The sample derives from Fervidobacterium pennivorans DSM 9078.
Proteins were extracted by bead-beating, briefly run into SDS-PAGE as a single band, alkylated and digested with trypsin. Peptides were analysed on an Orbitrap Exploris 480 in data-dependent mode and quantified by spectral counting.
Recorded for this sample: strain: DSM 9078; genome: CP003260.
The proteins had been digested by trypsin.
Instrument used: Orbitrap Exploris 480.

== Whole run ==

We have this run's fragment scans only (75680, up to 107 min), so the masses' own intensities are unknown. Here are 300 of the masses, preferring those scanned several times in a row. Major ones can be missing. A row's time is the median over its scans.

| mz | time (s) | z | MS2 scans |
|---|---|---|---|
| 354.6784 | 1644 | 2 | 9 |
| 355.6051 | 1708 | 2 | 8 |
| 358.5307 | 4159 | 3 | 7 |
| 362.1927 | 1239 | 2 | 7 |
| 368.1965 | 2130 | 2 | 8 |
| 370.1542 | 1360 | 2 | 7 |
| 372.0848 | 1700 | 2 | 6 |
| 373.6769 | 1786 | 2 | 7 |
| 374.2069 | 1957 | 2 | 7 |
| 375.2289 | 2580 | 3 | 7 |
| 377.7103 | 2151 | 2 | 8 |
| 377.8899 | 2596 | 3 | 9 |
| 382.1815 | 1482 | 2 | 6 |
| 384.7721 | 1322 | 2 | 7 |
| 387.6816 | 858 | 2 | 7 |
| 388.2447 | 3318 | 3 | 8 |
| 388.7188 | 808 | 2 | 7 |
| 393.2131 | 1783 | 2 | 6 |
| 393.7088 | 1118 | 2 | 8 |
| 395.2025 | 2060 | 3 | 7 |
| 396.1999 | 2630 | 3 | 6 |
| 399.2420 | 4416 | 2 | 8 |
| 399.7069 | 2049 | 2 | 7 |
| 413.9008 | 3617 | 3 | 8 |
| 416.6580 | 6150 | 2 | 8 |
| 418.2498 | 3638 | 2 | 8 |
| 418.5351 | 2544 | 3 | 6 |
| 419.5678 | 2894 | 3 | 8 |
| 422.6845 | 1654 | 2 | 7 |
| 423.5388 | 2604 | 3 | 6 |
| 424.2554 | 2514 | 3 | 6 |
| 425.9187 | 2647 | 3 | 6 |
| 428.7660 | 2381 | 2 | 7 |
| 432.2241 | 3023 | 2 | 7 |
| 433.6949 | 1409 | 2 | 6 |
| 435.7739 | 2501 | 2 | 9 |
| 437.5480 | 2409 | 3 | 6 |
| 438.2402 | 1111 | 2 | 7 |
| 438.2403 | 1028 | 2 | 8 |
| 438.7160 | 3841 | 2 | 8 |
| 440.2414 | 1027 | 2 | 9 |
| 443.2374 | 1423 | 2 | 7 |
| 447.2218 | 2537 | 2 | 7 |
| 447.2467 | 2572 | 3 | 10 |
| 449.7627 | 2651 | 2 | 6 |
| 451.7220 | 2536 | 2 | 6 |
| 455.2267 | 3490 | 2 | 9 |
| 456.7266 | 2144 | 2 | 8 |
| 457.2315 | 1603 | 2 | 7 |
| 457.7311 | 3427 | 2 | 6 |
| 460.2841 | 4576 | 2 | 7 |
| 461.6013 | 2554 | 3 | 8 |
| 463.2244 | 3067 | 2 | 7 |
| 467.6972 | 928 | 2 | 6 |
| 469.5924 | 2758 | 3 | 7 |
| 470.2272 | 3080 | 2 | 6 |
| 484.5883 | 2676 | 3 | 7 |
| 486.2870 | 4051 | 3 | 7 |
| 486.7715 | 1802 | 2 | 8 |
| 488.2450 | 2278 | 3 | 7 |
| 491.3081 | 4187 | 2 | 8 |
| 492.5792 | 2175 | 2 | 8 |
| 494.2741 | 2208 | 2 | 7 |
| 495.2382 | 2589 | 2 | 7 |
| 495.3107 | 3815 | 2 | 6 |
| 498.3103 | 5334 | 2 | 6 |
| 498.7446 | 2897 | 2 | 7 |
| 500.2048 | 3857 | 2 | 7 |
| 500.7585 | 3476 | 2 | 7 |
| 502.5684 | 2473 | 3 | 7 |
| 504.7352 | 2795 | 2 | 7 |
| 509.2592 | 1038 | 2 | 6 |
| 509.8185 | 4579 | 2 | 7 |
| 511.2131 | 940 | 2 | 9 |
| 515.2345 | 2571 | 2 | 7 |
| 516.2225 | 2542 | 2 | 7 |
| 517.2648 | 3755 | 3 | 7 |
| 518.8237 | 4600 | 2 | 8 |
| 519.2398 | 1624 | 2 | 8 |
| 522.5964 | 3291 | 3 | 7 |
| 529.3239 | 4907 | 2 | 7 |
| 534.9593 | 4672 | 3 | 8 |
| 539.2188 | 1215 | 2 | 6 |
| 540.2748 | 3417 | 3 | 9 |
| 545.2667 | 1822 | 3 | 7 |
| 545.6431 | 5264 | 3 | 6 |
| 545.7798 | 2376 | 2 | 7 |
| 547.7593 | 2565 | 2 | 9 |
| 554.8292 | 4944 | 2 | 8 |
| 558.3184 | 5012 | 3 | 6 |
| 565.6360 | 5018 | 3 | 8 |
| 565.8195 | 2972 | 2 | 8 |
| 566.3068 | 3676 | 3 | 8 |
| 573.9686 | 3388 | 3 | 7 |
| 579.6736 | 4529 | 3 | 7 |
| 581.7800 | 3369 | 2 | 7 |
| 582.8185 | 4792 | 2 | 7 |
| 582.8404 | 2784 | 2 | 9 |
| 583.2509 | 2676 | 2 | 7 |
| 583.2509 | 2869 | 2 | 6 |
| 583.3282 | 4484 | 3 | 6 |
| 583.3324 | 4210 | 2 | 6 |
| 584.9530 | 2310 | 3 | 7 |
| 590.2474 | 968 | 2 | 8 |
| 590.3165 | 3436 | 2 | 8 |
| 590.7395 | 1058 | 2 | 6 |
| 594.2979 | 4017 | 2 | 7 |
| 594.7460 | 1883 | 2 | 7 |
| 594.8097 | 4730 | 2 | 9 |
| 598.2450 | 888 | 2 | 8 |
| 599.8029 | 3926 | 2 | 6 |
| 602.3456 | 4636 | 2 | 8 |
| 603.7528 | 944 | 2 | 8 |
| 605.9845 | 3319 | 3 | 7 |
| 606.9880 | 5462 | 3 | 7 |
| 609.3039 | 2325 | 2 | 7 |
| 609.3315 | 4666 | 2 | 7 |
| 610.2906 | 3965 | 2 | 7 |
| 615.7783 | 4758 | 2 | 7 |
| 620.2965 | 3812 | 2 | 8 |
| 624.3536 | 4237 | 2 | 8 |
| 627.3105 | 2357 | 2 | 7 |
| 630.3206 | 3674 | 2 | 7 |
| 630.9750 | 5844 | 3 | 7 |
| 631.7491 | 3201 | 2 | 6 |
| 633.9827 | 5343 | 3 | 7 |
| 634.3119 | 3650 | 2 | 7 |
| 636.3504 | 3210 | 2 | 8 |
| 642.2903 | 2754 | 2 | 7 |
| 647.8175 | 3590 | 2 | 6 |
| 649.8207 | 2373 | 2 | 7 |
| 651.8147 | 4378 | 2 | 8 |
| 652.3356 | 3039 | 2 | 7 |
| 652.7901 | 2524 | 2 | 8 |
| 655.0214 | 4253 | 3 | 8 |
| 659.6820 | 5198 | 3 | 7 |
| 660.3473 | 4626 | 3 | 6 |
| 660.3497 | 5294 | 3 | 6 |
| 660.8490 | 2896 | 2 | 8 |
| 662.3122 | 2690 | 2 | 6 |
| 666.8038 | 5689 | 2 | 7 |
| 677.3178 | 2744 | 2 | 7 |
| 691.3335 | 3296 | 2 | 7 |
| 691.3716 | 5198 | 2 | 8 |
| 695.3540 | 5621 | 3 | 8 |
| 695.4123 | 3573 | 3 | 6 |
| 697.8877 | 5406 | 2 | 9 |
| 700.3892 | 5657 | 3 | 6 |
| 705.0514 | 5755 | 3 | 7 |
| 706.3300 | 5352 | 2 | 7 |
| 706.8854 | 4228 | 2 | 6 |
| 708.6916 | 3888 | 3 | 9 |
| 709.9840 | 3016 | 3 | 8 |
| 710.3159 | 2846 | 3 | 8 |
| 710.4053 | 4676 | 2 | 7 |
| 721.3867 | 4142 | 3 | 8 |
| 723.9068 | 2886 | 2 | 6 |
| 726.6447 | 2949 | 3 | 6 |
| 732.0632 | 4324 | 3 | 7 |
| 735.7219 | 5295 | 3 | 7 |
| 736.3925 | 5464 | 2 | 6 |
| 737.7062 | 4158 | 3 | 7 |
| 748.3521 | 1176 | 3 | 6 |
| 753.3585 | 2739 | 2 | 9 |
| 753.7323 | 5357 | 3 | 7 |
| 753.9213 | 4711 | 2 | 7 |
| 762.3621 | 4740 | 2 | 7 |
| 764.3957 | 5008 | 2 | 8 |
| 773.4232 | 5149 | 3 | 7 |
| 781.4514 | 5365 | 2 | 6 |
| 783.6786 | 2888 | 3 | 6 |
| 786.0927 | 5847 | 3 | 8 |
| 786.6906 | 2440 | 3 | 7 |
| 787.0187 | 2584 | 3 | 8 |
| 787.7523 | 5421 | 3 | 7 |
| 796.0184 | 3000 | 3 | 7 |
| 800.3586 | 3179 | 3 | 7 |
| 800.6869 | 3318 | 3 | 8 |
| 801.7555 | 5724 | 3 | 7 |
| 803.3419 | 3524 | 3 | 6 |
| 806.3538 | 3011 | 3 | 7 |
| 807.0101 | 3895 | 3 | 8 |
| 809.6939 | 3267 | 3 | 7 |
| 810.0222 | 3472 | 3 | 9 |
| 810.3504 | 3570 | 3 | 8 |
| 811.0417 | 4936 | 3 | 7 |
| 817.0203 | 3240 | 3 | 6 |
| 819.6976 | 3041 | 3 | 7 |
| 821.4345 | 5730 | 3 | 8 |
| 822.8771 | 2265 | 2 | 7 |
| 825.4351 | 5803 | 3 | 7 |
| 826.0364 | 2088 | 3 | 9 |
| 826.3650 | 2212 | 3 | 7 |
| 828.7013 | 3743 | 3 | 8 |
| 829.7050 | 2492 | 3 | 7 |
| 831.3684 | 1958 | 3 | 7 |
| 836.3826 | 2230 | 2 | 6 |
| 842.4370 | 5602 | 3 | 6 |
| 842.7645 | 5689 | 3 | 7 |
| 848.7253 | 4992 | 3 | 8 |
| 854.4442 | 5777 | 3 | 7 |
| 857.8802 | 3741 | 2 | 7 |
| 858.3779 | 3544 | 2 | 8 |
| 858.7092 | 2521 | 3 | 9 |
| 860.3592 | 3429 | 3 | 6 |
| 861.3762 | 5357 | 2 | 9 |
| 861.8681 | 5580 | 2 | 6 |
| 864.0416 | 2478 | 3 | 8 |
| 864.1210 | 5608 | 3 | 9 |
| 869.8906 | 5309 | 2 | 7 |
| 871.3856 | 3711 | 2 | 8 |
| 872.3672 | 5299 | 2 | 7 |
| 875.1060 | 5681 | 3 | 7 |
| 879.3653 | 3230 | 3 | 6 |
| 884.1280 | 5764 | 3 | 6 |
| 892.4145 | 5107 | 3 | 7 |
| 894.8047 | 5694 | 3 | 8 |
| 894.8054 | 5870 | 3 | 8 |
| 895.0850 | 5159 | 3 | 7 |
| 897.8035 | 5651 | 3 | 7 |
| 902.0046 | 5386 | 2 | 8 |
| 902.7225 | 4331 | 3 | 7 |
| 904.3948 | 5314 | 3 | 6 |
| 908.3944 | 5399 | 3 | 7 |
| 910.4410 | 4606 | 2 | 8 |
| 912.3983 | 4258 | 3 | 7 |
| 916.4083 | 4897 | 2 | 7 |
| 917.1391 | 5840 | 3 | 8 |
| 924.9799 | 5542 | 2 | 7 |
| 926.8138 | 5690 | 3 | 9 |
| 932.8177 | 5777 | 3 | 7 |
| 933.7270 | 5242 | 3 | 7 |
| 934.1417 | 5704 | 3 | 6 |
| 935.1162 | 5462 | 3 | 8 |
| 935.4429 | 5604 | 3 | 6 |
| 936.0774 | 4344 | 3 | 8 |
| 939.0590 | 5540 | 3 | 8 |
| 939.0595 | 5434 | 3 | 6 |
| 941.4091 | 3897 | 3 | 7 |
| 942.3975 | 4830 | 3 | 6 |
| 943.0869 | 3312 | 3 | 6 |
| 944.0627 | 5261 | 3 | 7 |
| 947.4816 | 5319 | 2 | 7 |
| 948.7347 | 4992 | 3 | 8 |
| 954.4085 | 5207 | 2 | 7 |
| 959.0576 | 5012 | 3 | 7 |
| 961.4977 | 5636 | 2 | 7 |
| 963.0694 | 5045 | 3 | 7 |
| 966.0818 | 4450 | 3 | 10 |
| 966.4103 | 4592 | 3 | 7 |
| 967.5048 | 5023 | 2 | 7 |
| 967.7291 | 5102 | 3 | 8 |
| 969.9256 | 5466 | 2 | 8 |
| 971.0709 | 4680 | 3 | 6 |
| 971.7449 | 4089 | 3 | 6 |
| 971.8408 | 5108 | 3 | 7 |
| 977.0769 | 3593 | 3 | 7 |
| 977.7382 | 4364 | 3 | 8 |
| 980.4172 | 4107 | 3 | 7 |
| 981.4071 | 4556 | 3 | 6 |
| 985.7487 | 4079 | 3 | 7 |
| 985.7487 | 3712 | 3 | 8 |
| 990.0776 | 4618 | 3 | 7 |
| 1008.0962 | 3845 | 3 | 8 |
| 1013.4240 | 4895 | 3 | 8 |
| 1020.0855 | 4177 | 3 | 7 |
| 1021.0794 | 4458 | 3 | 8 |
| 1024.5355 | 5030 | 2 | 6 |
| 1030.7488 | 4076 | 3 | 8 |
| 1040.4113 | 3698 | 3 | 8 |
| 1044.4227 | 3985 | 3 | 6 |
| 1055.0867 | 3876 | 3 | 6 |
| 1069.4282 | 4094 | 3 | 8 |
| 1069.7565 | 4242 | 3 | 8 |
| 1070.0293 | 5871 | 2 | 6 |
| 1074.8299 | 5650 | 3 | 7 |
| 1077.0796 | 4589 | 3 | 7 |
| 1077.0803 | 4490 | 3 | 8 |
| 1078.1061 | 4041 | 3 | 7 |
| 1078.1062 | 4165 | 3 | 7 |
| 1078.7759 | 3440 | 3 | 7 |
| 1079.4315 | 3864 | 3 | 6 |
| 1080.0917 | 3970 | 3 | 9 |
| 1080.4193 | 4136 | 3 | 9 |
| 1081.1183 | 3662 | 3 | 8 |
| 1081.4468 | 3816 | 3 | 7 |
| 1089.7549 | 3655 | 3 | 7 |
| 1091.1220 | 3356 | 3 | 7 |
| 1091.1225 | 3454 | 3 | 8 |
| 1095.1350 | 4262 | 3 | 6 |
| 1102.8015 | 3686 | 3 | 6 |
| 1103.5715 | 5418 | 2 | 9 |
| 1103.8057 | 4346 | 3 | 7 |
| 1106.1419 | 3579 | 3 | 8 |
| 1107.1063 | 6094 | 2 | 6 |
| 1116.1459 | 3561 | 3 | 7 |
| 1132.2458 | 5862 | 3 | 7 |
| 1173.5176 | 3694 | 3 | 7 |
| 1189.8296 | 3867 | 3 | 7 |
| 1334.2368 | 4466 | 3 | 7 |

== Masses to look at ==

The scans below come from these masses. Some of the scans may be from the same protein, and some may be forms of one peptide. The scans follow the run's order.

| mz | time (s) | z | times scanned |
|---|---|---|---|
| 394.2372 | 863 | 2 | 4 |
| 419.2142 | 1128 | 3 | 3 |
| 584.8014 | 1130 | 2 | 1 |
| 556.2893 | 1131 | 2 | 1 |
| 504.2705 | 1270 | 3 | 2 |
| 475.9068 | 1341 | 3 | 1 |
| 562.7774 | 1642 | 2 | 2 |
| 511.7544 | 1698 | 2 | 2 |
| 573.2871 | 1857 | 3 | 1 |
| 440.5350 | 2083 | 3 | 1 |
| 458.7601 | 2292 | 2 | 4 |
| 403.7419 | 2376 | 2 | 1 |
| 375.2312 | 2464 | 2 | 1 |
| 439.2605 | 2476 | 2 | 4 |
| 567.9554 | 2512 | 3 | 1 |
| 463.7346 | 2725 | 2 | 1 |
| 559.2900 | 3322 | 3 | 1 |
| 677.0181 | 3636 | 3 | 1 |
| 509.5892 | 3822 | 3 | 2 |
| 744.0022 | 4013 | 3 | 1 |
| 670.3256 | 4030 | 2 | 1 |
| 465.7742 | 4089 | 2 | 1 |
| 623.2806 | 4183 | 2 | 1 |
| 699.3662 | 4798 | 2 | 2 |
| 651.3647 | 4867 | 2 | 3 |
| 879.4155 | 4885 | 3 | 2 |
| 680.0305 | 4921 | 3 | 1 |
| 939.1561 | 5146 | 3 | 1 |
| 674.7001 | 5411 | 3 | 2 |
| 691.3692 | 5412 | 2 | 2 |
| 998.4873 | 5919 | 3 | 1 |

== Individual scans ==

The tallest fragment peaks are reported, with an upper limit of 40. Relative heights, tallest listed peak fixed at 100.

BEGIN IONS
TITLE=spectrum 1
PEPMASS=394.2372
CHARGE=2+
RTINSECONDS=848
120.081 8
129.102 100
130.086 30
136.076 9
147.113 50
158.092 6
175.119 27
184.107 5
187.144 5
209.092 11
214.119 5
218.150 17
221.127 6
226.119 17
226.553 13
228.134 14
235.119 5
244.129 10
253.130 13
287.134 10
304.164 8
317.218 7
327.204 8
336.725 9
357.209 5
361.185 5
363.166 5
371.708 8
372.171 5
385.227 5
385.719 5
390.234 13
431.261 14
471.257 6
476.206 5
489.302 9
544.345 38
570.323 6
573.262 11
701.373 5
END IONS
Peak identities:
y1: 147.113
y2: 218.150
y3: 317.218
y4: 431.261
y5: 544.345
y6²⁺: 336.725
b2: 244.129
b4: 471.257
b5: 570.323
y1-H2O: 129.102
y1-NH3: 130.086
b2-H2O: 226.119
parent-NH3²⁺: 385.719
int. NV: 214.119
int. LN: 228.134
int. LNV: 327.204
Putative peptide: DKLNVAK
Assignment confidence: 99%
Protein: M18 family aminopeptidase (Ferpe_0782, H9UBK6)

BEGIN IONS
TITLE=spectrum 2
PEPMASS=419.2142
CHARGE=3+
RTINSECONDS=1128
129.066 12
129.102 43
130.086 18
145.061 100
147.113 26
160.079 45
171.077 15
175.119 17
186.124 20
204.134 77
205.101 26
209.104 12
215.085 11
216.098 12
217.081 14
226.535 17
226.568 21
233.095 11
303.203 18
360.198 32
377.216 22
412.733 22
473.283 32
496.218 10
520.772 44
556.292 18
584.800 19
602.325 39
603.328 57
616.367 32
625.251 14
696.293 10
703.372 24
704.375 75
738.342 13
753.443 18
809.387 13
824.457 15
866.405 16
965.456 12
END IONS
Peak identities:
y1: 147.113
y2: 204.134
y3: 303.203
y6: 616.367
y7²⁺: 377.216
y8: 824.457
y8²⁺: 412.733
y10²⁺: 520.772
y11²⁺: 556.292
y12²⁺: 584.800
b2: 145.061
b3: 216.098
y1-H2O: 129.102
y1-NH3: 130.086
y2-H2O: 186.124
int. GA: 129.066
int. AH: 209.104
int. SE: 217.081
Putative peptide: SGASEAHAELVGK
Assignment confidence: 99%
Protein: M18 family aminopeptidase (Ferpe_0782, H9UBK6)
Probable co-eluting peptide: MTEIGQR/2 at m/z 417.71, with y1 175.119, b2 233.095, y3 360.198, y4 473.283, y5 602.325, y6 703.372

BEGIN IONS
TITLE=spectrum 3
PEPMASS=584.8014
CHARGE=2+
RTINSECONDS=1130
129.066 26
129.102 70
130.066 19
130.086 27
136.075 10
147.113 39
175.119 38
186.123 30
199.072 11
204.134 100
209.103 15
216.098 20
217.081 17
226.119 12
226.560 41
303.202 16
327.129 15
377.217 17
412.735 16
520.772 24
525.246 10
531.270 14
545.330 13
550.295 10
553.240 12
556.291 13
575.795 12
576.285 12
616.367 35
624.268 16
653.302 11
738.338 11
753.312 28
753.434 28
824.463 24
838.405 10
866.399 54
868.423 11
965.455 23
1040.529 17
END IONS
Relative to scan 2, the neutral mass is about 87.03 Da lighter. Recurring here: scan 2's y2, y3, y6, y7²⁺, y8, y8²⁺, y10²⁺ and y11²⁺. Moved by the same mass: that scan's b3 to 129.066 (b2 here).
Peak identities:
y1: 147.113
y2: 204.134
y3: 303.202
y5: 545.330
y6: 616.367
y7²⁺: 377.217
y8: 824.463
y8²⁺: 412.735
y10: 1040.529
y10²⁺: 520.772
y11²⁺: 556.291
b2: 129.066
b3: 216.098
b6: 553.240
b7: 624.268
b8: 753.312
b9: 866.399
y1-H2O: 129.102
y1-NH3: 130.086
y2-H2O: 186.123
b4-H2O: 327.129
a9: 838.405
parent-H2O²⁺: 575.795
parent-NH3²⁺: 576.285
int. SE-H2O: 199.072
int. AH: 209.103
int. SE: 217.081
Putative peptide: GASEAHAELVGK
Assignment confidence: 99%
Protein: M18 family aminopeptidase (Ferpe_0782, H9UBK6)

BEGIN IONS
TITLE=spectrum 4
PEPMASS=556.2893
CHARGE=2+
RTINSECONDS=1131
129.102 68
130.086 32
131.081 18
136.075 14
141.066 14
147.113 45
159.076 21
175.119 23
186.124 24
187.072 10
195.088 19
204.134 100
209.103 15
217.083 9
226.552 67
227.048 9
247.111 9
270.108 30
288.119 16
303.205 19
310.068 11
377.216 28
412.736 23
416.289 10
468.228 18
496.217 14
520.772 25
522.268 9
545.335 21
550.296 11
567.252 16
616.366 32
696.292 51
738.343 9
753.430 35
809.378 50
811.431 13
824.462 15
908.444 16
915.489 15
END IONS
Compared with scan 3, this peptide measures about 57.02 Da lighter. The peaks in common include scan 3's y1, y2, y3, y6, y7²⁺, y8, y8²⁺ and y10²⁺. Shifted by that mass: scan 3's b3 to 159.076 (b2 here), b6 to 496.217 (b5 here), b7 to 567.252 (b6 here), b8 to 696.292 (b7 here), b9 to 809.378 (b8 here).
Peak identities:
y1: 147.113
y2: 204.134
y3: 303.205
y4: 416.289
y6: 616.366
y7: 753.430
y7²⁺: 377.216
y8: 824.462
y8²⁺: 412.736
y10²⁺: 520.772
b2: 159.076
b3: 288.119
b5: 496.217
b6: 567.252
b7: 696.292
b8: 809.378
b9: 908.444
y1-H2O: 129.102
y1-NH3: 130.086
y2-H2O: 186.124
b2-H2O: 141.066
b3-H2O: 270.108
a2: 131.081
int. AH: 209.103
int. SE: 217.083
Putative peptide: ASEAHAELVGK
Assignment confidence: 99%
Protein: M18 family aminopeptidase (Ferpe_0782, H9UBK6)

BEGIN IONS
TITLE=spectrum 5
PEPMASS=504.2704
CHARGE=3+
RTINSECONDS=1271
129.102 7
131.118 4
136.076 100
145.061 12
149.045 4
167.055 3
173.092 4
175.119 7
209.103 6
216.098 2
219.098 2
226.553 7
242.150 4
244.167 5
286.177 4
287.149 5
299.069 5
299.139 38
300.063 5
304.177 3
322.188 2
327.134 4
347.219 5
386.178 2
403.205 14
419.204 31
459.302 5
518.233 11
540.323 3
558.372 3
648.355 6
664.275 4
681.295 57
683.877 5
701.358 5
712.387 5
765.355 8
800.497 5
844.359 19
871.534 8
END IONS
Relative to scan 2, the neutral mass is about 255.17 Da heavier. Shared peaks include that scan's b2 and b3. Moved by the same mass, divided by the ion's charge: scan 2's y2 to 459.302 (y4 here), y3 to 558.372 (y5 here), y6 to 871.534 (y8 here), y8²⁺ to 540.323 (y10²⁺ here), y10²⁺ to 648.355 (y12²⁺ here).
Peak identities:
y1: 175.119
y4: 459.302
y5: 558.372
y7: 800.497
y8: 871.534
y10²⁺: 540.323
y12²⁺: 648.355
y13²⁺: 683.877
y14²⁺: 712.387
b2: 145.061
b3: 216.098
Putative peptide: SGASEAHAELVGKVR
Assignment confidence: 90%
Protein: M18 family aminopeptidase (Ferpe_0782, H9UBK6)
Probable co-eluting peptide: YYYDNNR/2 at m/z 504.21, with b2 327.134, y3 403.205, y4 518.233, y5 681.295, y6 844.359

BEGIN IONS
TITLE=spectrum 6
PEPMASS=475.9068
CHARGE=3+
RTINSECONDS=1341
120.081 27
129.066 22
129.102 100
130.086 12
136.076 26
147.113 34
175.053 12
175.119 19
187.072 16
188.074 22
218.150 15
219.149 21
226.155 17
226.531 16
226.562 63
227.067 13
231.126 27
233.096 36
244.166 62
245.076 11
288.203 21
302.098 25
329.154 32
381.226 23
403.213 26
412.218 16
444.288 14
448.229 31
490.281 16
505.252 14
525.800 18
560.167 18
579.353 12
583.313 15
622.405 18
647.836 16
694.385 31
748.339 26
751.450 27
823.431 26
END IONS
Peak identities:
y1: 147.113
y2: 244.166
y3: 381.226
y5: 622.405
y6: 751.450
y9²⁺: 525.800
y10²⁺: 583.313
y11²⁺: 647.836
y1-H2O: 129.102
y1-NH3: 130.086
y2-H2O: 226.155
a2: 233.096
int. EDG: 302.098
Putative peptide: MEDGEIELKHPK
Assignment confidence: 99%
Protein: Vitamin B12-dependent ribonucleotide reductase (Ferpe_0850, H9UBS3)

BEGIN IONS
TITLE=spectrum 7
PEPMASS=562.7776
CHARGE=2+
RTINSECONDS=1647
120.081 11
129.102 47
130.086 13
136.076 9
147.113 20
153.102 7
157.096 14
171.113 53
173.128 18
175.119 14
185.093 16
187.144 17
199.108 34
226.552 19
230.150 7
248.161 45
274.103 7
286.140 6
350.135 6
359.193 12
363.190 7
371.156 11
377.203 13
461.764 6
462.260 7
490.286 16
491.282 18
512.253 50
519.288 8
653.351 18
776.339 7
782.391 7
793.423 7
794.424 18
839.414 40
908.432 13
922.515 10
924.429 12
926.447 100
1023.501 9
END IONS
Peak identities:
y1: 147.113
y2: 248.161
y3: 377.203
y4: 490.286
y5: 653.351
y6: 782.391
y7: 839.414
y8: 926.447
y9: 1023.501
y9²⁺: 512.253
b2: 199.108
b3: 286.140
y1-H2O: 129.102
y1-NH3: 130.086
y2-H2O: 230.150
y3-H2O: 359.193
y8-H2O: 908.432
a2: 171.113
int. PS-CO: 157.096
int. PS: 185.093
int. SGE: 274.103
int. GEY: 350.135
int. PSGE: 371.156
imm Y: 136.076
Putative peptide: TPSGEYLETK
Assignment confidence: 99%
Protein: Vitamin B12-dependent ribonucleotide reductase (Ferpe_0850, H9UBS3)

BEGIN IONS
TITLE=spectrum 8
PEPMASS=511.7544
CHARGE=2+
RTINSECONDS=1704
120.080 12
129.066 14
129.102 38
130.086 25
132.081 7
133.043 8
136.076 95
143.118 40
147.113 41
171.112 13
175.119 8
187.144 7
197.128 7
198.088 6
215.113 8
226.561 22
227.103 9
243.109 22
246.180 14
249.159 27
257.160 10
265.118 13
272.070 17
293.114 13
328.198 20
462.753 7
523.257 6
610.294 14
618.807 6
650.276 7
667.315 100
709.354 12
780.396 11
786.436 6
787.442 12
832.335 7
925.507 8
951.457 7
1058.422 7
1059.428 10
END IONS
Peak identities:
y1: 175.119
y4: 523.257
y5: 610.294
y6: 667.315
y7: 780.396
y10: 951.457
b2: 129.066
b4: 243.109
a4: 215.113
imm F: 120.080
Putative peptide: AGGGIGSNFSR
Assignment confidence: 99%
Protein: Vitamin B12-dependent ribonucleotide reductase (Ferpe_0850, H9UBS3)

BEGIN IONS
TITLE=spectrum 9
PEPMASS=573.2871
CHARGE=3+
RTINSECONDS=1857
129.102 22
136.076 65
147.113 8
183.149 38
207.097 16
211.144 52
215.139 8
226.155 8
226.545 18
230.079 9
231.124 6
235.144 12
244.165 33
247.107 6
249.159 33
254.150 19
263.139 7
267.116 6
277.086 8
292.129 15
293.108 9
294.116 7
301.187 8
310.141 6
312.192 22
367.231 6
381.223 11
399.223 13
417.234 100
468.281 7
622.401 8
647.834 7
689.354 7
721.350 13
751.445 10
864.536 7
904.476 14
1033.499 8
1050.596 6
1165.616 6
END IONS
Against scan 6, the neutral mass is about 292.14 Da heavier. Recurring here: that scan's y1, y2, y3, y5, y6 and y11²⁺.
Peak identities:
y1: 147.113
y2: 244.165
y3: 381.223
y5: 622.401
y6: 751.445
y7: 864.536
y9: 1050.596
y10: 1165.616
y11²⁺: 647.834
y12²⁺: 721.350
y1-H2O: 129.102
y2-H2O: 226.155
y12-CH4SO²⁺: 689.354
a2: 249.159
imm Y: 136.076
Putative peptide: LYM[Oxidation]EDGEIELKHPK
Assignment confidence: 99%
Protein: Vitamin B12-dependent ribonucleotide reductase (Ferpe_0850, H9UBS3)

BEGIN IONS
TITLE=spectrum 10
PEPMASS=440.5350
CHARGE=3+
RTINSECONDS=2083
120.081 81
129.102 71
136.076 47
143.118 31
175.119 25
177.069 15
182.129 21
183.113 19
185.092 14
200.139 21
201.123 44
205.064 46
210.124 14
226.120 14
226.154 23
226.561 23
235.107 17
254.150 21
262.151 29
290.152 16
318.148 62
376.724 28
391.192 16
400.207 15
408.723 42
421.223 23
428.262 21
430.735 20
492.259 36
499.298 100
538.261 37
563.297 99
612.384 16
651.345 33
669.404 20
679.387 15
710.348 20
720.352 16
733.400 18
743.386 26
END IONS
Peak identities:
y6: 710.348
y1-H2O: 129.102
a2: 235.107
imm F: 120.081
imm Y: 136.076
Putative peptide: FDPSYPDVHDK
Assignment confidence: 60%
Could also be: another sequence or form (40%)
Protein: M18 family aminopeptidase (Ferpe_0782, H9UBK6), if the peptide is right

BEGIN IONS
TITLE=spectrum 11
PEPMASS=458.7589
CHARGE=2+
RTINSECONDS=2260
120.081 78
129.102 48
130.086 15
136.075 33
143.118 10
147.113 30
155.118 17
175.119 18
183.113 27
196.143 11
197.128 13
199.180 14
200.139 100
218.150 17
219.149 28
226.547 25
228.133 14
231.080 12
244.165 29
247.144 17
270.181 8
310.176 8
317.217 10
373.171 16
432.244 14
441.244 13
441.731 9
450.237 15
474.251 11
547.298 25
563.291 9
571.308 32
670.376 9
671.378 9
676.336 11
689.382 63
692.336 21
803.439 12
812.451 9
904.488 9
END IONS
Peak identities:
y1: 147.113
y2: 218.150
y3: 317.217
y4: 432.244
y7: 689.382
b2: 228.133
y1-H2O: 129.102
y1-NH3: 130.086
a2: 200.139
int. GSID: 373.171
Putative peptide: NLGSIDVAK
Assignment confidence: 99%
Protein: Vitamin B12-dependent ribonucleotide reductase (Ferpe_0850, H9UBS3)

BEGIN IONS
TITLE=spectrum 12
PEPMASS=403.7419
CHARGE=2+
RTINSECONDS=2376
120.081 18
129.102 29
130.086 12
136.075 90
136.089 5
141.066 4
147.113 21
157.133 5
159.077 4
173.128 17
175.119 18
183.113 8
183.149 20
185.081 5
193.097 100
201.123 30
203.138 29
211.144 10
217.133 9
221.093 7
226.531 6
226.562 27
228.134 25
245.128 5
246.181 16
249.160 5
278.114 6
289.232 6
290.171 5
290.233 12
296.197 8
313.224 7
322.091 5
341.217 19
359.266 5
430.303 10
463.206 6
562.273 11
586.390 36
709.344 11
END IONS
Peak identities:
y1: 147.113
y2: 246.181
y3: 359.266
y4: 430.303
y6: 586.390
b2: 221.093
b3: 278.114
y1-H2O: 129.102
y1-NH3: 130.086
a2: 193.097
int. GVA: 228.134
int. GVAI: 341.217
imm Y: 136.075
Putative peptide: GYGVAIVK
Assignment confidence: 99%
Protein: M18 family aminopeptidase (Ferpe_0782, H9UBK6)

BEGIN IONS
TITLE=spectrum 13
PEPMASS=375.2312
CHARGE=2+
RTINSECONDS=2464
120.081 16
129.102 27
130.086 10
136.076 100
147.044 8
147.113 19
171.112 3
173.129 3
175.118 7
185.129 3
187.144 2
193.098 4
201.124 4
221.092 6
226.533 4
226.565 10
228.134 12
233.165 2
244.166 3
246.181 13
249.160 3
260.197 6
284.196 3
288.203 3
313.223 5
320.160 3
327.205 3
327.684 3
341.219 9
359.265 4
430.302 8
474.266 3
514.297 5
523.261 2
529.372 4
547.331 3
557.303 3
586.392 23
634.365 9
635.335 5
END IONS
Compared with scan 12, this peptide measures about 57.02 Da lighter. Shared peaks include that scan's y1, y2, y3, y4 and y6. Shifted by that mass: scan 12's b3 to 221.092 (b2 here).
Peak identities:
y1: 147.113
y2: 246.181
y3: 359.265
y4: 430.302
y5: 529.372
y6: 586.392
b2: 221.092
b3: 320.160
y1-H2O: 129.102
y1-NH3: 130.086
a2: 193.098
int. VA: 171.112
int. AI: 185.129
int. GVA: 228.134
int. VAI: 284.196
int. GVAI: 341.219
imm Y: 136.076
Putative peptide: YGVAIVK
Assignment confidence: 99%
Protein: M18 family aminopeptidase (Ferpe_0782, H9UBK6)

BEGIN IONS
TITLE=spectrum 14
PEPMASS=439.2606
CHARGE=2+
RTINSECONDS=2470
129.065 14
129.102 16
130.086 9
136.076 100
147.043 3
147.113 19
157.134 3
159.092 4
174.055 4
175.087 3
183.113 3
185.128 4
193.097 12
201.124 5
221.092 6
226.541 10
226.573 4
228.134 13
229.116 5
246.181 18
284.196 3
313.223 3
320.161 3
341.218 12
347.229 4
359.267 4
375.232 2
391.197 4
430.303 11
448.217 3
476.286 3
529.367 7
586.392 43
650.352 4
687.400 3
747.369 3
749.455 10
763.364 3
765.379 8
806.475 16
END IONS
Against scan 12, this peptide measures about 71.04 Da heavier. Shared peaks include that scan's y1, y2, y3, y4 and y6.
Peak identities:
y1: 147.113
y2: 246.181
y3: 359.267
y4: 430.303
y5: 529.367
y6: 586.392
y7: 749.455
y7²⁺: 375.232
y8: 806.475
b2: 129.065
b5: 448.217
y1-H2O: 129.102
y1-NH3: 130.086
int. AI-CO: 157.134
int. AI: 185.128
int. GY-CO: 193.097
int. GY: 221.092
int. GVA: 228.134
int. VAI: 284.196
int. YGV: 320.161
int. GVAI: 341.218
int. YGVA: 391.197
imm Y: 136.076
Putative peptide: AGYGVAIVK
Assignment confidence: 99%
Protein: M18 family aminopeptidase (Ferpe_0782, H9UBK6)

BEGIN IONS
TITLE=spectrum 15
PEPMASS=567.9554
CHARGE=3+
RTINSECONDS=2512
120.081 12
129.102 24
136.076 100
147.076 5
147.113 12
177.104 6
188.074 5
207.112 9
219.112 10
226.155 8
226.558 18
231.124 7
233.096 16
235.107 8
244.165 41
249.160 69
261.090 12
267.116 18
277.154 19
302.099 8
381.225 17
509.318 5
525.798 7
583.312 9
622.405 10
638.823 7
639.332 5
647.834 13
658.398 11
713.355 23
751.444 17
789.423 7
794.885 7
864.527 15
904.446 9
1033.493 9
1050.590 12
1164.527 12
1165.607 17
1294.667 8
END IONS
Against scan 9, the neutral mass is about 16.00 Da lighter. The peaks in common include scan 9's y1, y2, y3, y5, y6, y7, y9 and y11²⁺. Moved by the same mass, divided by the ion's charge: scan 9's y12²⁺ to 713.355.
Peak identities:
y1: 147.113
y2: 244.165
y3: 381.225
y4: 509.318
y5: 622.405
y6: 751.444
y7: 864.527
y9: 1050.590
y9²⁺: 525.798
y10²⁺: 583.312
y11: 1294.667
y11²⁺: 647.834
y12²⁺: 713.355
y13²⁺: 794.885
b2: 277.154
y1-H2O: 129.102
y2-H2O: 226.155
y11-H2O²⁺: 638.823
a2: 249.160
int. ME-CO: 233.096
int. ME: 261.090
int. EDG: 302.099
imm Y: 136.076
Putative peptide: LYMEDGEIELKHPK
Assignment confidence: 99%
Protein: Vitamin B12-dependent ribonucleotide reductase (Ferpe_0850, H9UBS3)

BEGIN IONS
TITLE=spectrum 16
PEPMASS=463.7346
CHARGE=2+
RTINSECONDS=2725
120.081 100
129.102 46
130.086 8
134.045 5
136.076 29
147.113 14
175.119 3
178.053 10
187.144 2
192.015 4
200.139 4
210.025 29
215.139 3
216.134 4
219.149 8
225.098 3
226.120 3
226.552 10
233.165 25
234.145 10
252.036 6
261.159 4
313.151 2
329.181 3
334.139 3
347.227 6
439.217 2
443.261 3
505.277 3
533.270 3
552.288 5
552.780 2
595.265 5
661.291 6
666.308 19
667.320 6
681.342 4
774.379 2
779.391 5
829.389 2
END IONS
Peak identities:
y1: 134.045
y5: 595.265
y6: 666.308
y7: 779.391
b2: 261.159
b4-NH3: 443.261
a2: 233.165
int. AK: 200.139
int. AKE: 329.181
int. EGF: 334.139
imm F: 120.081
Putative peptide: FLAKEGFD
Assignment confidence: 70%
Could also be: another sequence or form (30%)
Protein: M18 family aminopeptidase (Ferpe_0782, H9UBK6), if the peptide is right

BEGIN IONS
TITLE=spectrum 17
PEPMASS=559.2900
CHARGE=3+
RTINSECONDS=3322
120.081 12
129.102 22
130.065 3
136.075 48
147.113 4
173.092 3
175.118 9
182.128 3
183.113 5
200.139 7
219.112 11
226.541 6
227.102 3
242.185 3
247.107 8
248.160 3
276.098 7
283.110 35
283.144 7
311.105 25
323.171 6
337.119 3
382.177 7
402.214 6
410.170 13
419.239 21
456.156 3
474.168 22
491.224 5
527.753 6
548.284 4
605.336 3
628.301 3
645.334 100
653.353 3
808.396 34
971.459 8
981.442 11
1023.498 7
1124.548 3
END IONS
Peak identities:
y1: 147.113
y2: 248.160
y10: 1124.548
y1-H2O: 129.102
a2: 283.144
imm F: 120.081
imm Y: 136.075
Putative peptide: YFLKTPSGEYLETK
Assignment confidence: 90%
Protein: Vitamin B12-dependent ribonucleotide reductase (Ferpe_0850, H9UBS3)
Probable co-eluting peptide: M[Oxidation]YYPEPFR/2 at m/z 559.75, with y1 175.118, b2 311.105, y3 419.239, b3 474.168, y4 548.284, y5 645.334, y6 808.396, y7 971.459

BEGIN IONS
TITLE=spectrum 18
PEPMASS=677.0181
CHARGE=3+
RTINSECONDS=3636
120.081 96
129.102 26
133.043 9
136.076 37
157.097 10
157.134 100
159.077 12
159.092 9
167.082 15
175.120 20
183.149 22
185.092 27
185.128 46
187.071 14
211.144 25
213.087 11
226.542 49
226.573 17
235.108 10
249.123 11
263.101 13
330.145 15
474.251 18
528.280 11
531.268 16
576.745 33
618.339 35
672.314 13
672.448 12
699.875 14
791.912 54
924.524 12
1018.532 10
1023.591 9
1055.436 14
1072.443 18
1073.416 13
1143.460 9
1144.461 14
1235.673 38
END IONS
Peak identities:
y8: 924.524
y9: 1023.591
y11: 1235.673
y11²⁺: 618.339
y12²⁺: 699.875
y14²⁺: 791.912
b2: 185.128
y1-H2O: 129.102
a2: 157.134
int. PS-CO: 157.097
int. PS-H2O: 167.082
int. PS: 185.092
int. DP: 213.087
int. FD-CO: 235.108
int. FD: 263.101
imm F: 120.081
imm Y: 136.076
Putative peptide: ALFDPSYPDVHDKLNVAK
Assignment confidence: 90%
Protein: M18 family aminopeptidase (Ferpe_0782, H9UBK6)

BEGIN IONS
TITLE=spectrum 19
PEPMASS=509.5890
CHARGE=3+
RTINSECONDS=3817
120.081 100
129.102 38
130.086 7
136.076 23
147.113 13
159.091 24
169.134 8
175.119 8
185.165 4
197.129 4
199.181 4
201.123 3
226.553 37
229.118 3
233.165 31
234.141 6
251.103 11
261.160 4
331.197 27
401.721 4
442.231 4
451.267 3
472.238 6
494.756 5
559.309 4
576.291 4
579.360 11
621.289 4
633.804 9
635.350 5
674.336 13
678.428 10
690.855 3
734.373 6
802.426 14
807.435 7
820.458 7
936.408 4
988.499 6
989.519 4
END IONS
Peak identities:
y1: 147.113
y2: 234.141
y3: 331.197
y5: 559.309
y6: 674.336
y7: 802.426
y7²⁺: 401.721
y8²⁺: 494.756
y9²⁺: 576.291
y10²⁺: 633.804
b2: 261.160
y1-H2O: 129.102
y1-NH3: 130.086
y4-H2O: 442.231
a2: 233.165
int. ID-CO: 201.123
int. ID: 229.118
int. KDVE: 472.238
imm F: 120.081
imm Y: 136.076
imm W: 159.091
Putative peptide: FIDYWKDVEPSK
Assignment confidence: 99%
Protein: Vitamin B12-dependent ribonucleotide reductase (Ferpe_0850, H9UBS3)
Probable co-eluting peptide: TDKFEILVYIRK/3 at m/z 508.96, with y4 579.360, b5 621.289, y5 678.428, b6 734.373

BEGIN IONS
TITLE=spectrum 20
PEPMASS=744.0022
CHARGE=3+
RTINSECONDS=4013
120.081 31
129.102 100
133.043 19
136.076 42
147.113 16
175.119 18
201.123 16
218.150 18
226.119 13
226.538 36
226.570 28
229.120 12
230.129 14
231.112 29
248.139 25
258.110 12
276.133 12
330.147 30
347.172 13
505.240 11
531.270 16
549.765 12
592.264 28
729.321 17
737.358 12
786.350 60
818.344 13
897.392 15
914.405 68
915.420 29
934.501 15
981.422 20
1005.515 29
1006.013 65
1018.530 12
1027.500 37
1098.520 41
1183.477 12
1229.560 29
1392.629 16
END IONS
Peak identities:
y1: 175.119
y4: 505.240
y5: 592.264
y6: 729.321
y7: 786.350
y8: 914.405
y9: 1027.500
y10: 1098.520
y10²⁺: 549.765
y11: 1229.560
y12: 1392.629
b2: 276.133
b3: 347.172
y8-NH3: 897.392
b3-NH3: 330.147
b8-H2O: 818.344
b9-H2O: 981.422
b11-H2O: 1183.477
a2: 248.139
int. AAD: 258.110
imm F: 120.081
imm Y: 136.076
Putative peptide: QFAADMTAYMAIQGHSESNR at M+2
Assignment confidence: 98%
Protein: Vitamin B12-dependent ribonucleotide reductase (Ferpe_0850, H9UBS3)

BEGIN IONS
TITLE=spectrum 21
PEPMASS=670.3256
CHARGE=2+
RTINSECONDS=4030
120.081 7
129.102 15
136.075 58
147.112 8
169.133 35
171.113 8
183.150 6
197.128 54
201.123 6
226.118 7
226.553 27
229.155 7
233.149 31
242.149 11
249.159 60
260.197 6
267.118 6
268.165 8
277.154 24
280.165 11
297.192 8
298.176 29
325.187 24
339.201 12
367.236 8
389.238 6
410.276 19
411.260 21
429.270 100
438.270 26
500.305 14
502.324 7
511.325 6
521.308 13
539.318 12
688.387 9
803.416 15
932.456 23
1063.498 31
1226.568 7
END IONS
Compared with scan 15, the neutral mass is about 362.21 Da lighter. Recurring here: that scan's b2 and y1. Moved by the same mass: scan 15's y5 to 260.197 (y2 here), y6 to 389.238 (y3 here), y7 to 502.324 (y4 here), y9 to 688.387 (y6 here), y11 to 932.456 (y8 here).
Peak identities:
y1: 147.112
y2: 260.197
y3: 389.238
y4: 502.324
y6: 688.387
y7: 803.416
y8: 932.456
y9: 1063.498
y10: 1226.568
b2: 277.154
y1-H2O: 129.102
a2: 249.159
imm Y: 136.075
Putative peptide: LYMEDGEIELK
Assignment confidence: 99%
Protein: Vitamin B12-dependent ribonucleotide reductase (Ferpe_0850, H9UBS3)

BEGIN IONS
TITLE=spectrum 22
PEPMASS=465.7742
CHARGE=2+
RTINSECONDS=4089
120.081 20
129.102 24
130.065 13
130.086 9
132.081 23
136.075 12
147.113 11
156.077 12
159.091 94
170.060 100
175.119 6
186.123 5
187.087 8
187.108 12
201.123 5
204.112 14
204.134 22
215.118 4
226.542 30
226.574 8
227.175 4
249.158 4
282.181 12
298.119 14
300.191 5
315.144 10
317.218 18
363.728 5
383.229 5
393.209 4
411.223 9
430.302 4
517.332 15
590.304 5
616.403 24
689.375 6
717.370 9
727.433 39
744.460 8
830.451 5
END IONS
Peak identities:
y1: 147.113
y2: 204.134
y3: 317.218
y4: 430.302
y5: 517.332
y6: 616.403
y7: 744.460
b2: 315.144
y1-H2O: 129.102
y1-NH3: 130.086
y2-H2O: 186.123
y2-NH3: 187.108
y3-NH3: 300.191
y7-NH3: 727.433
y7-H2O²⁺: 363.728
b2-NH3: 298.119
int. SL: 201.123
int. LL: 227.175
imm W: 159.091
Putative peptide: WQVSLLGK
Assignment confidence: 99%
Protein: M18 family aminopeptidase (Ferpe_0782, H9UBK6)

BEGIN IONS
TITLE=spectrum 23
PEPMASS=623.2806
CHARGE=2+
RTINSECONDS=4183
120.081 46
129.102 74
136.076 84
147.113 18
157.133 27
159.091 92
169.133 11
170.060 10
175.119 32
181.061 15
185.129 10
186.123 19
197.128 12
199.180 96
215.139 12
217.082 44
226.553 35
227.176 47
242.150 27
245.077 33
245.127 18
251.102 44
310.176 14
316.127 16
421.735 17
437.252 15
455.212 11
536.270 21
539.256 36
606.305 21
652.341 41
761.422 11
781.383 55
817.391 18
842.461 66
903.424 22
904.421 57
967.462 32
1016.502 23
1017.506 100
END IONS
Peak identities:
y1: 175.119
y4: 539.256
y5: 652.341
y6: 781.383
y7: 967.462
y2-NH3: 245.127
a2: 251.102
imm Y: 136.076
imm W: 159.091
Putative peptide: DYWEIYNSR
Assignment confidence: 99%
Protein: Vitamin B12-dependent ribonucleotide reductase (Ferpe_0850, H9UBS3)

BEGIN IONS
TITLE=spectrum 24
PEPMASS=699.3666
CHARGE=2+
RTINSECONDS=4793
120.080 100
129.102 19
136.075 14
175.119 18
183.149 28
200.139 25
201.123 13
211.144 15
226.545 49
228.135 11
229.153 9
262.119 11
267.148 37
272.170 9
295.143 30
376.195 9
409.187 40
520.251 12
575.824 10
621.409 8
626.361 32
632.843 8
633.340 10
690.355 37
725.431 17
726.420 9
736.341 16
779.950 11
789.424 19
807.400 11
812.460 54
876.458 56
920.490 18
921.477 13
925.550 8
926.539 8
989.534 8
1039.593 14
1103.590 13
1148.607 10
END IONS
Peak identities:
y1: 175.119
y2: 272.170
y4: 520.251
y5: 633.340
y6: 690.355
y7: 789.424
y8: 876.458
y9: 989.534
y10: 1103.590
b2: 295.143
b3: 409.187
y6-CH4SO: 626.361
y7-CH4SO: 725.431
y8-CH4SO: 812.460
a2: 267.148
int. NI-CO: 200.139
int. IS: 201.123
int. NI: 228.135
int. FN: 262.119
imm F: 120.080
Putative peptide: FFNISVGITM[Oxidation]PR
Assignment confidence: 99%
Protein: Vitamin B12-dependent ribonucleotide reductase (Ferpe_0850, H9UBS3)

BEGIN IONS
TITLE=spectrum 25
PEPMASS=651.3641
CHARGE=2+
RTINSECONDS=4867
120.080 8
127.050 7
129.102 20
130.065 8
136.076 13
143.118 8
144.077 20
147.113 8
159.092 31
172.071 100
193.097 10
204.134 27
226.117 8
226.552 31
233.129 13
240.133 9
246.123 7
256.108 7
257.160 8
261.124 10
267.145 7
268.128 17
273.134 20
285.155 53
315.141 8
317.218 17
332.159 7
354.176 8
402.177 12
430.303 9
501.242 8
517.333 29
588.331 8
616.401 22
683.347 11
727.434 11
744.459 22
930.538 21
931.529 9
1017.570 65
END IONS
Compared with scan 22, this peptide measures about 371.18 Da heavier. Recurring here: that scan's y1, y2, y3, y4, y5, y6 and y7.
Peak identities:
y1: 147.113
y2: 204.134
y3: 317.218
y4: 430.303
y5: 517.333
y6: 616.401
y7: 744.459
y8: 930.538
y9: 1017.570
b2: 172.071
b3: 285.155
y1-H2O: 129.102
y7-NH3: 727.434
b3-H2O: 267.145
b3-NH3: 268.128
b4-H2O: 354.176
a2: 144.077
a3: 257.160
int. SWQ: 402.177
int. SWQV: 501.242
imm W: 159.092
Putative peptide: NGISWQVSLLGK
Assignment confidence: 99%
Protein: M18 family aminopeptidase (Ferpe_0782, H9UBK6)

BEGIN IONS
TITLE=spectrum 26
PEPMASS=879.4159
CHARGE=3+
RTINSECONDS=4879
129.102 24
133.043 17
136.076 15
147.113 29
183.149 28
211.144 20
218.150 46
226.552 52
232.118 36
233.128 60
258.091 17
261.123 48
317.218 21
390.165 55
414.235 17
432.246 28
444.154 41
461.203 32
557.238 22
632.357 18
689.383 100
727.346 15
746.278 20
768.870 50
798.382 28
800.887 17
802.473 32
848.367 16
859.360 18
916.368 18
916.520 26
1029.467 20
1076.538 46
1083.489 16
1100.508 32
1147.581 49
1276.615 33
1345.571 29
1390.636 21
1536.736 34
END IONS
Against scan 11, this peptide measures about 1719.72 Da heavier. Shared peaks include scan 11's y1, y2, y3, y4 and y7.
Peak identities:
y1: 147.113
y2: 218.150
y3: 317.218
y4: 432.246
y6: 632.357
y7: 689.383
y8: 802.473
y9: 916.520
y10: 1076.538
y11: 1147.581
y12: 1276.615
y14: 1536.736
y14²⁺: 768.870
b7: 746.278
b8: 859.360
b10: 1029.467
b11: 1100.508
y1-H2O: 129.102
y4-H2O: 414.235
b11-NH3: 1083.489
int. PY-CO: 233.128
int. PC[Carbamidomethyl]: 258.091
int. PY: 261.123
int. PYE: 390.165
int. PC[Carbamidomethyl]GE: 444.154
int. APYE: 461.203
int. PC[Carbamidomethyl]GEI: 557.238
imm C(cam): 133.043
imm Y: 136.076
Putative peptide: STNPC[Carbamidomethyl]GEIGLAPYEAC[Carbamidomethyl]NLGSIDVAK
Assignment confidence: 99%
Protein: Vitamin B12-dependent ribonucleotide reductase (Ferpe_0850, H9UBS3)

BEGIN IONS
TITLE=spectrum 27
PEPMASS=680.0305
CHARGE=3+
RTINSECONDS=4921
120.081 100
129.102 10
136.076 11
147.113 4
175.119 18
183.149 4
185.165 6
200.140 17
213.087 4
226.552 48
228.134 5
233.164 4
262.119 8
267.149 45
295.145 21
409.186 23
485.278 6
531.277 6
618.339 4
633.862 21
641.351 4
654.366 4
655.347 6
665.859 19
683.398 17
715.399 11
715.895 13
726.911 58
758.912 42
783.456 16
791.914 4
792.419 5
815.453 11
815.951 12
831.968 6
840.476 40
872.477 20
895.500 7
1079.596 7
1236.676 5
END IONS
Compared with scan 24, the neutral mass is about 640.35 Da heavier. The peaks in common include that scan's b2, b3 and y1.
Peak identities:
y1: 175.119
y11²⁺: 665.859
y12²⁺: 715.399
y13²⁺: 758.912
y14²⁺: 815.453
y15²⁺: 872.477
b2: 295.145
b3: 409.186
y7-NH3: 895.500
y11-CH4SO²⁺: 633.862
y12-CH4SO²⁺: 683.398
y13-CH4SO²⁺: 726.911
y14-CH4SO²⁺: 783.456
y15-CH4SO²⁺: 840.476
a2: 267.149
int. NI-CO: 200.140
int. NI: 228.134
int. FN: 262.119
imm F: 120.081
y12²⁺ iso1: 715.895
y14²⁺ iso1: 815.951
Putative peptide: FFNISVGITM[Oxidation]PREELLR
Assignment confidence: 90%
Protein: Vitamin B12-dependent ribonucleotide reductase (Ferpe_0850, H9UBS3)

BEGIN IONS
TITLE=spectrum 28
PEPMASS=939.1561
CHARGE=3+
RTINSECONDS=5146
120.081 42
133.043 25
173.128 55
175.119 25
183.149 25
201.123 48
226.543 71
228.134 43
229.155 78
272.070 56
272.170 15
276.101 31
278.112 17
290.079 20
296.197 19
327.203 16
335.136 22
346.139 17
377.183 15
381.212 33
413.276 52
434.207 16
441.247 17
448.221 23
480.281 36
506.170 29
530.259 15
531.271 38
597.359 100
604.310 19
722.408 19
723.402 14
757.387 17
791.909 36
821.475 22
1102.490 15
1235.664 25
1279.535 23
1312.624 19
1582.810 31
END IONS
Peak identities:
y11: 1235.664
y14: 1582.810
y14²⁺: 791.909
b2: 201.123
b3-H2O: 296.197
a2: 173.128
int. LNV: 327.203
imm F: 120.081
Putative peptide: TVLSADVTALFDPSYPDVHDKLNVAK
Assignment confidence: 60%
Could also be: another sequence or form (40%)
Protein: M18 family aminopeptidase (Ferpe_0782, H9UBK6), if the peptide is right

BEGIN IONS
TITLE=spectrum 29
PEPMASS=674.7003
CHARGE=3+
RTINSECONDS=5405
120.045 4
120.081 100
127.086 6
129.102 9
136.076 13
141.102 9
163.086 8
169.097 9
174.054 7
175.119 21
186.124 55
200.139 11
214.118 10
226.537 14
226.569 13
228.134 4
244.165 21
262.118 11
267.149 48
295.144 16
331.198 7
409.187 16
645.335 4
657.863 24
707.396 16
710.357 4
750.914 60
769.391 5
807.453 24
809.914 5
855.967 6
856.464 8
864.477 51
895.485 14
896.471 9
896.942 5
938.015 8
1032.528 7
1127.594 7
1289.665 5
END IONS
Compared with scan 27, the neutral mass is about 15.99 Da lighter. Recurring here: scan 27's b2, b3 and y1. Shifted by that mass, divided by the ion's charge: scan 27's y11²⁺ to 657.863, y12²⁺ to 707.396, y13²⁺ to 750.914, y14²⁺ to 807.453, y15²⁺ to 864.477.
Peak identities:
y1: 175.119
y11²⁺: 657.863
y12²⁺: 707.396
y13²⁺: 750.914
y14²⁺: 807.453
y15²⁺: 864.477
y16²⁺: 938.015
b2: 295.144
b3: 409.187
y9-NH3: 1127.594
y15-NH3²⁺: 855.967
a2: 267.149
int. NI-CO: 200.139
int. NI: 228.134
int. FN: 262.118
imm F: 120.081
y15-NH3²⁺ iso1: 856.464
Putative peptide: FFNISVGITMPREELLR
Assignment confidence: 90%
Protein: Vitamin B12-dependent ribonucleotide reductase (Ferpe_0850, H9UBS3)

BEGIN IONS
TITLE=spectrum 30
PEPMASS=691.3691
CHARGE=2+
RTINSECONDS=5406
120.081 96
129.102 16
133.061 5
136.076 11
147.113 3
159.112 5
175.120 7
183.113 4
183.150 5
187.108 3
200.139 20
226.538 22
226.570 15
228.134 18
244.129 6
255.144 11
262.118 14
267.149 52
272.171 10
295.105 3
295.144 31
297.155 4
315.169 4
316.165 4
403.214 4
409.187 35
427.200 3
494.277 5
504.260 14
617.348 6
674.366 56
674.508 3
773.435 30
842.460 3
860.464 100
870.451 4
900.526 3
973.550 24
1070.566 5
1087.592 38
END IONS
Compared with scan 24, the neutral mass is about 15.99 Da lighter. Shared peaks include scan 24's b2, b3, y1 and y2. Moved by the same mass: that scan's y4 to 504.260, y5 to 617.348, y6 to 674.366, y7 to 773.435, y8 to 860.464.
Peak identities:
y1: 175.120
y2: 272.171
y3: 403.214
y4: 504.260
y5: 617.348
y6: 674.366
y7: 773.435
y8: 860.464
y9: 973.550
y10: 1087.592
b2: 295.144
b3: 409.187
y2-NH3: 255.144
y8-H2O: 842.460
y10-NH3: 1070.566
a2: 267.149
int. SV-CO: 159.112
int. SV: 187.108
int. NI-CO: 200.139
int. NI: 228.134
int. SVG: 244.129
int. FN: 262.118
int. NIS-H2O: 297.155
int. NIS: 315.169
imm F: 120.081
Putative peptide: FFNISVGITMPR
Assignment confidence: 99%
Protein: Vitamin B12-dependent ribonucleotide reductase (Ferpe_0850, H9UBS3)

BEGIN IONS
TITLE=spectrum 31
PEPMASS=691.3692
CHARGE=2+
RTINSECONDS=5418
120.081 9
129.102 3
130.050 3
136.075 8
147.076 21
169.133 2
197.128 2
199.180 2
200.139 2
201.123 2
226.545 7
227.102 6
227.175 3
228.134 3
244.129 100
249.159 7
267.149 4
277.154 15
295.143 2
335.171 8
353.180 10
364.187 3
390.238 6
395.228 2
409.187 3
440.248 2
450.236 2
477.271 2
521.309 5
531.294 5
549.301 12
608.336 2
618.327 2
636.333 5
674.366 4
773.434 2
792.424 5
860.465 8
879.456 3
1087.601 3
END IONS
Same precursor as scan 30 and at about the same time. The peaks in common include scan 30's b2, b3, y6, y7, y8 and y10.
Peak identities:
y6: 674.366
y7: 773.434
y8: 860.465
y10: 1087.601
b2: 295.143
b3: 409.187
a2: 267.149
imm F: 120.081
Putative peptide: FFNISVGITMPR
Assignment confidence: 90%
Protein: Vitamin B12-dependent ribonucleotide reductase (Ferpe_0850, H9UBS3)

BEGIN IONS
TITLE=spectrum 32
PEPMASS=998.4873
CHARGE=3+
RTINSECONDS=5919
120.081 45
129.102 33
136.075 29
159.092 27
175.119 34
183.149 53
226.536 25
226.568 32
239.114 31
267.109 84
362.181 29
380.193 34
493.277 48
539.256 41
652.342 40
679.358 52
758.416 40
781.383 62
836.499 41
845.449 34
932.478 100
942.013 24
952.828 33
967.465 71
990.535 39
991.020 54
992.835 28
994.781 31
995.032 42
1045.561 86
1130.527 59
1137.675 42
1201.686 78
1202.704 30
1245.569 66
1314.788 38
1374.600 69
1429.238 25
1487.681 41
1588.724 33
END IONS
Relative to scan 23, this peptide measures about 1747.89 Da heavier. Recurring here: that scan's y1, y4, y5, y6 and y7.
Peak identities:
y1: 175.119
y4: 539.256
y5: 652.342
y6: 781.383
y7: 967.465
y8: 1130.527
y10: 1374.600
y11: 1487.681
y12: 1588.724
b2: 267.109
b3: 380.193
b4: 493.277
b5: 679.358
b15²⁺: 932.478
b3-H2O: 362.181
a2: 239.114
imm Y: 136.075
imm W: 159.092
Putative peptide: HELLWKPIEQMTLEDYWEIYNSR
Assignment confidence: 99%
Protein: Vitamin B12-dependent ribonucleotide reductase (Ferpe_0850, H9UBS3)

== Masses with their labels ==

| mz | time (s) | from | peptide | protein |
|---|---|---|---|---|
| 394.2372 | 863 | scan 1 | DKLNVAK | M18 family aminopeptidase (H9UBK6) |
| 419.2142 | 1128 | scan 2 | SGASEAHAELVGK | M18 family aminopeptidase (H9UBK6) |
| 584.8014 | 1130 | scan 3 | GASEAHAELVGK | M18 family aminopeptidase (H9UBK6) |
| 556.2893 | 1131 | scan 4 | ASEAHAELVGK | M18 family aminopeptidase (H9UBK6) |
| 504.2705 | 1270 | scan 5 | SGASEAHAELVGKVR | M18 family aminopeptidase (H9UBK6) |
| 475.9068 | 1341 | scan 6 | MEDGEIELKHPK | Vitamin B12-dependent ribonucleotide reductase (H9UBS3) |
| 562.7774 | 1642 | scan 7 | TPSGEYLETK | Vitamin B12-dependent ribonucleotide reductase (H9UBS3) |
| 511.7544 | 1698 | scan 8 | AGGGIGSNFSR | Vitamin B12-dependent ribonucleotide reductase (H9UBS3) |
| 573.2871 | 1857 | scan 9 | LYM[Oxidation]EDGEIELKHPK | Vitamin B12-dependent ribonucleotide reductase (H9UBS3) |
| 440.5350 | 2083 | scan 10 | FDPSYPDVHDK (uncertain) | M18 family aminopeptidase (H9UBK6), if the peptide is right |
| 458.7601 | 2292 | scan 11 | NLGSIDVAK | Vitamin B12-dependent ribonucleotide reductase (H9UBS3) |
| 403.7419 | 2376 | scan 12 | GYGVAIVK | M18 family aminopeptidase (H9UBK6) |
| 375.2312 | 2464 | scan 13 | YGVAIVK | M18 family aminopeptidase (H9UBK6) |
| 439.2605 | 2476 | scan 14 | AGYGVAIVK | M18 family aminopeptidase (H9UBK6) |
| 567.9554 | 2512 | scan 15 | LYMEDGEIELKHPK | Vitamin B12-dependent ribonucleotide reductase (H9UBS3) |
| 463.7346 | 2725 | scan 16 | FLAKEGFD (uncertain) | M18 family aminopeptidase (H9UBK6), if the peptide is right |
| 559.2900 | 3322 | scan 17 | YFLKTPSGEYLETK | Vitamin B12-dependent ribonucleotide reductase (H9UBS3) |
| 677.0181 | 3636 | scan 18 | ALFDPSYPDVHDKLNVAK | M18 family aminopeptidase (H9UBK6) |
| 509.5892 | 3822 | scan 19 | FIDYWKDVEPSK | Vitamin B12-dependent ribonucleotide reductase (H9UBS3) |
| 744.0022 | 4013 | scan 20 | QFAADMTAYMAIQGHSESNR at M+2 | Vitamin B12-dependent ribonucleotide reductase (H9UBS3) |
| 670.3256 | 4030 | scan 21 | LYMEDGEIELK | Vitamin B12-dependent ribonucleotide reductase (H9UBS3) |
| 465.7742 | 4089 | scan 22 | WQVSLLGK | M18 family aminopeptidase (H9UBK6) |
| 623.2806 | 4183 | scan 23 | DYWEIYNSR | Vitamin B12-dependent ribonucleotide reductase (H9UBS3) |
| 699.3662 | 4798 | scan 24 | FFNISVGITM[Oxidation]PR | Vitamin B12-dependent ribonucleotide reductase (H9UBS3) |
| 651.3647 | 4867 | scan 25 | NGISWQVSLLGK | M18 family aminopeptidase (H9UBK6) |
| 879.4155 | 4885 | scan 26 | STNPC[Carbamidomethyl]GEIGLAPYEAC[Carbamidomethyl]NLGSIDVAK | Vitamin B12-dependent ribonucleotide reductase (H9UBS3) |
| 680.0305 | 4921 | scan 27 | FFNISVGITM[Oxidation]PREELLR | Vitamin B12-dependent ribonucleotide reductase (H9UBS3) |
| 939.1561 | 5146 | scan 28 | TVLSADVTALFDPSYPDVHDKLNVAK (uncertain) | M18 family aminopeptidase (H9UBK6), if the peptide is right |
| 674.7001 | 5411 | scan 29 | FFNISVGITMPREELLR | Vitamin B12-dependent ribonucleotide reductase (H9UBS3) |
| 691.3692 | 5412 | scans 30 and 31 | FFNISVGITMPR | Vitamin B12-dependent ribonucleotide reductase (H9UBS3) |
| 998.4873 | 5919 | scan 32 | HELLWKPIEQMTLEDYWEIYNSR | Vitamin B12-dependent ribonucleotide reductase (H9UBS3) |

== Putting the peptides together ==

- Scans 1, 2, 3, 4, 5, 12, 13, 14, 18, 22 and 25: 11 peptides of M18 family aminopeptidase (Ferpe_0782, H9UBK6). These scans cover residues 326-352, 360-374 and 380-391 of its 447 residues. Scans 10, 16 and 28 may belong here too.
- Scans 6, 7, 8, 9, 11, 15, 17, 19, 20, 21, 23, 24, 26, 27, 29, 30, 31 and 32: 14 peptides of Vitamin B12-dependent ribonucleotide reductase (Ferpe_0850, H9UBS3). These scans cover residues 11-22, 32-45, 112-134, 168-178, 249-279, 327-351 and 423-442 of its 844 residues.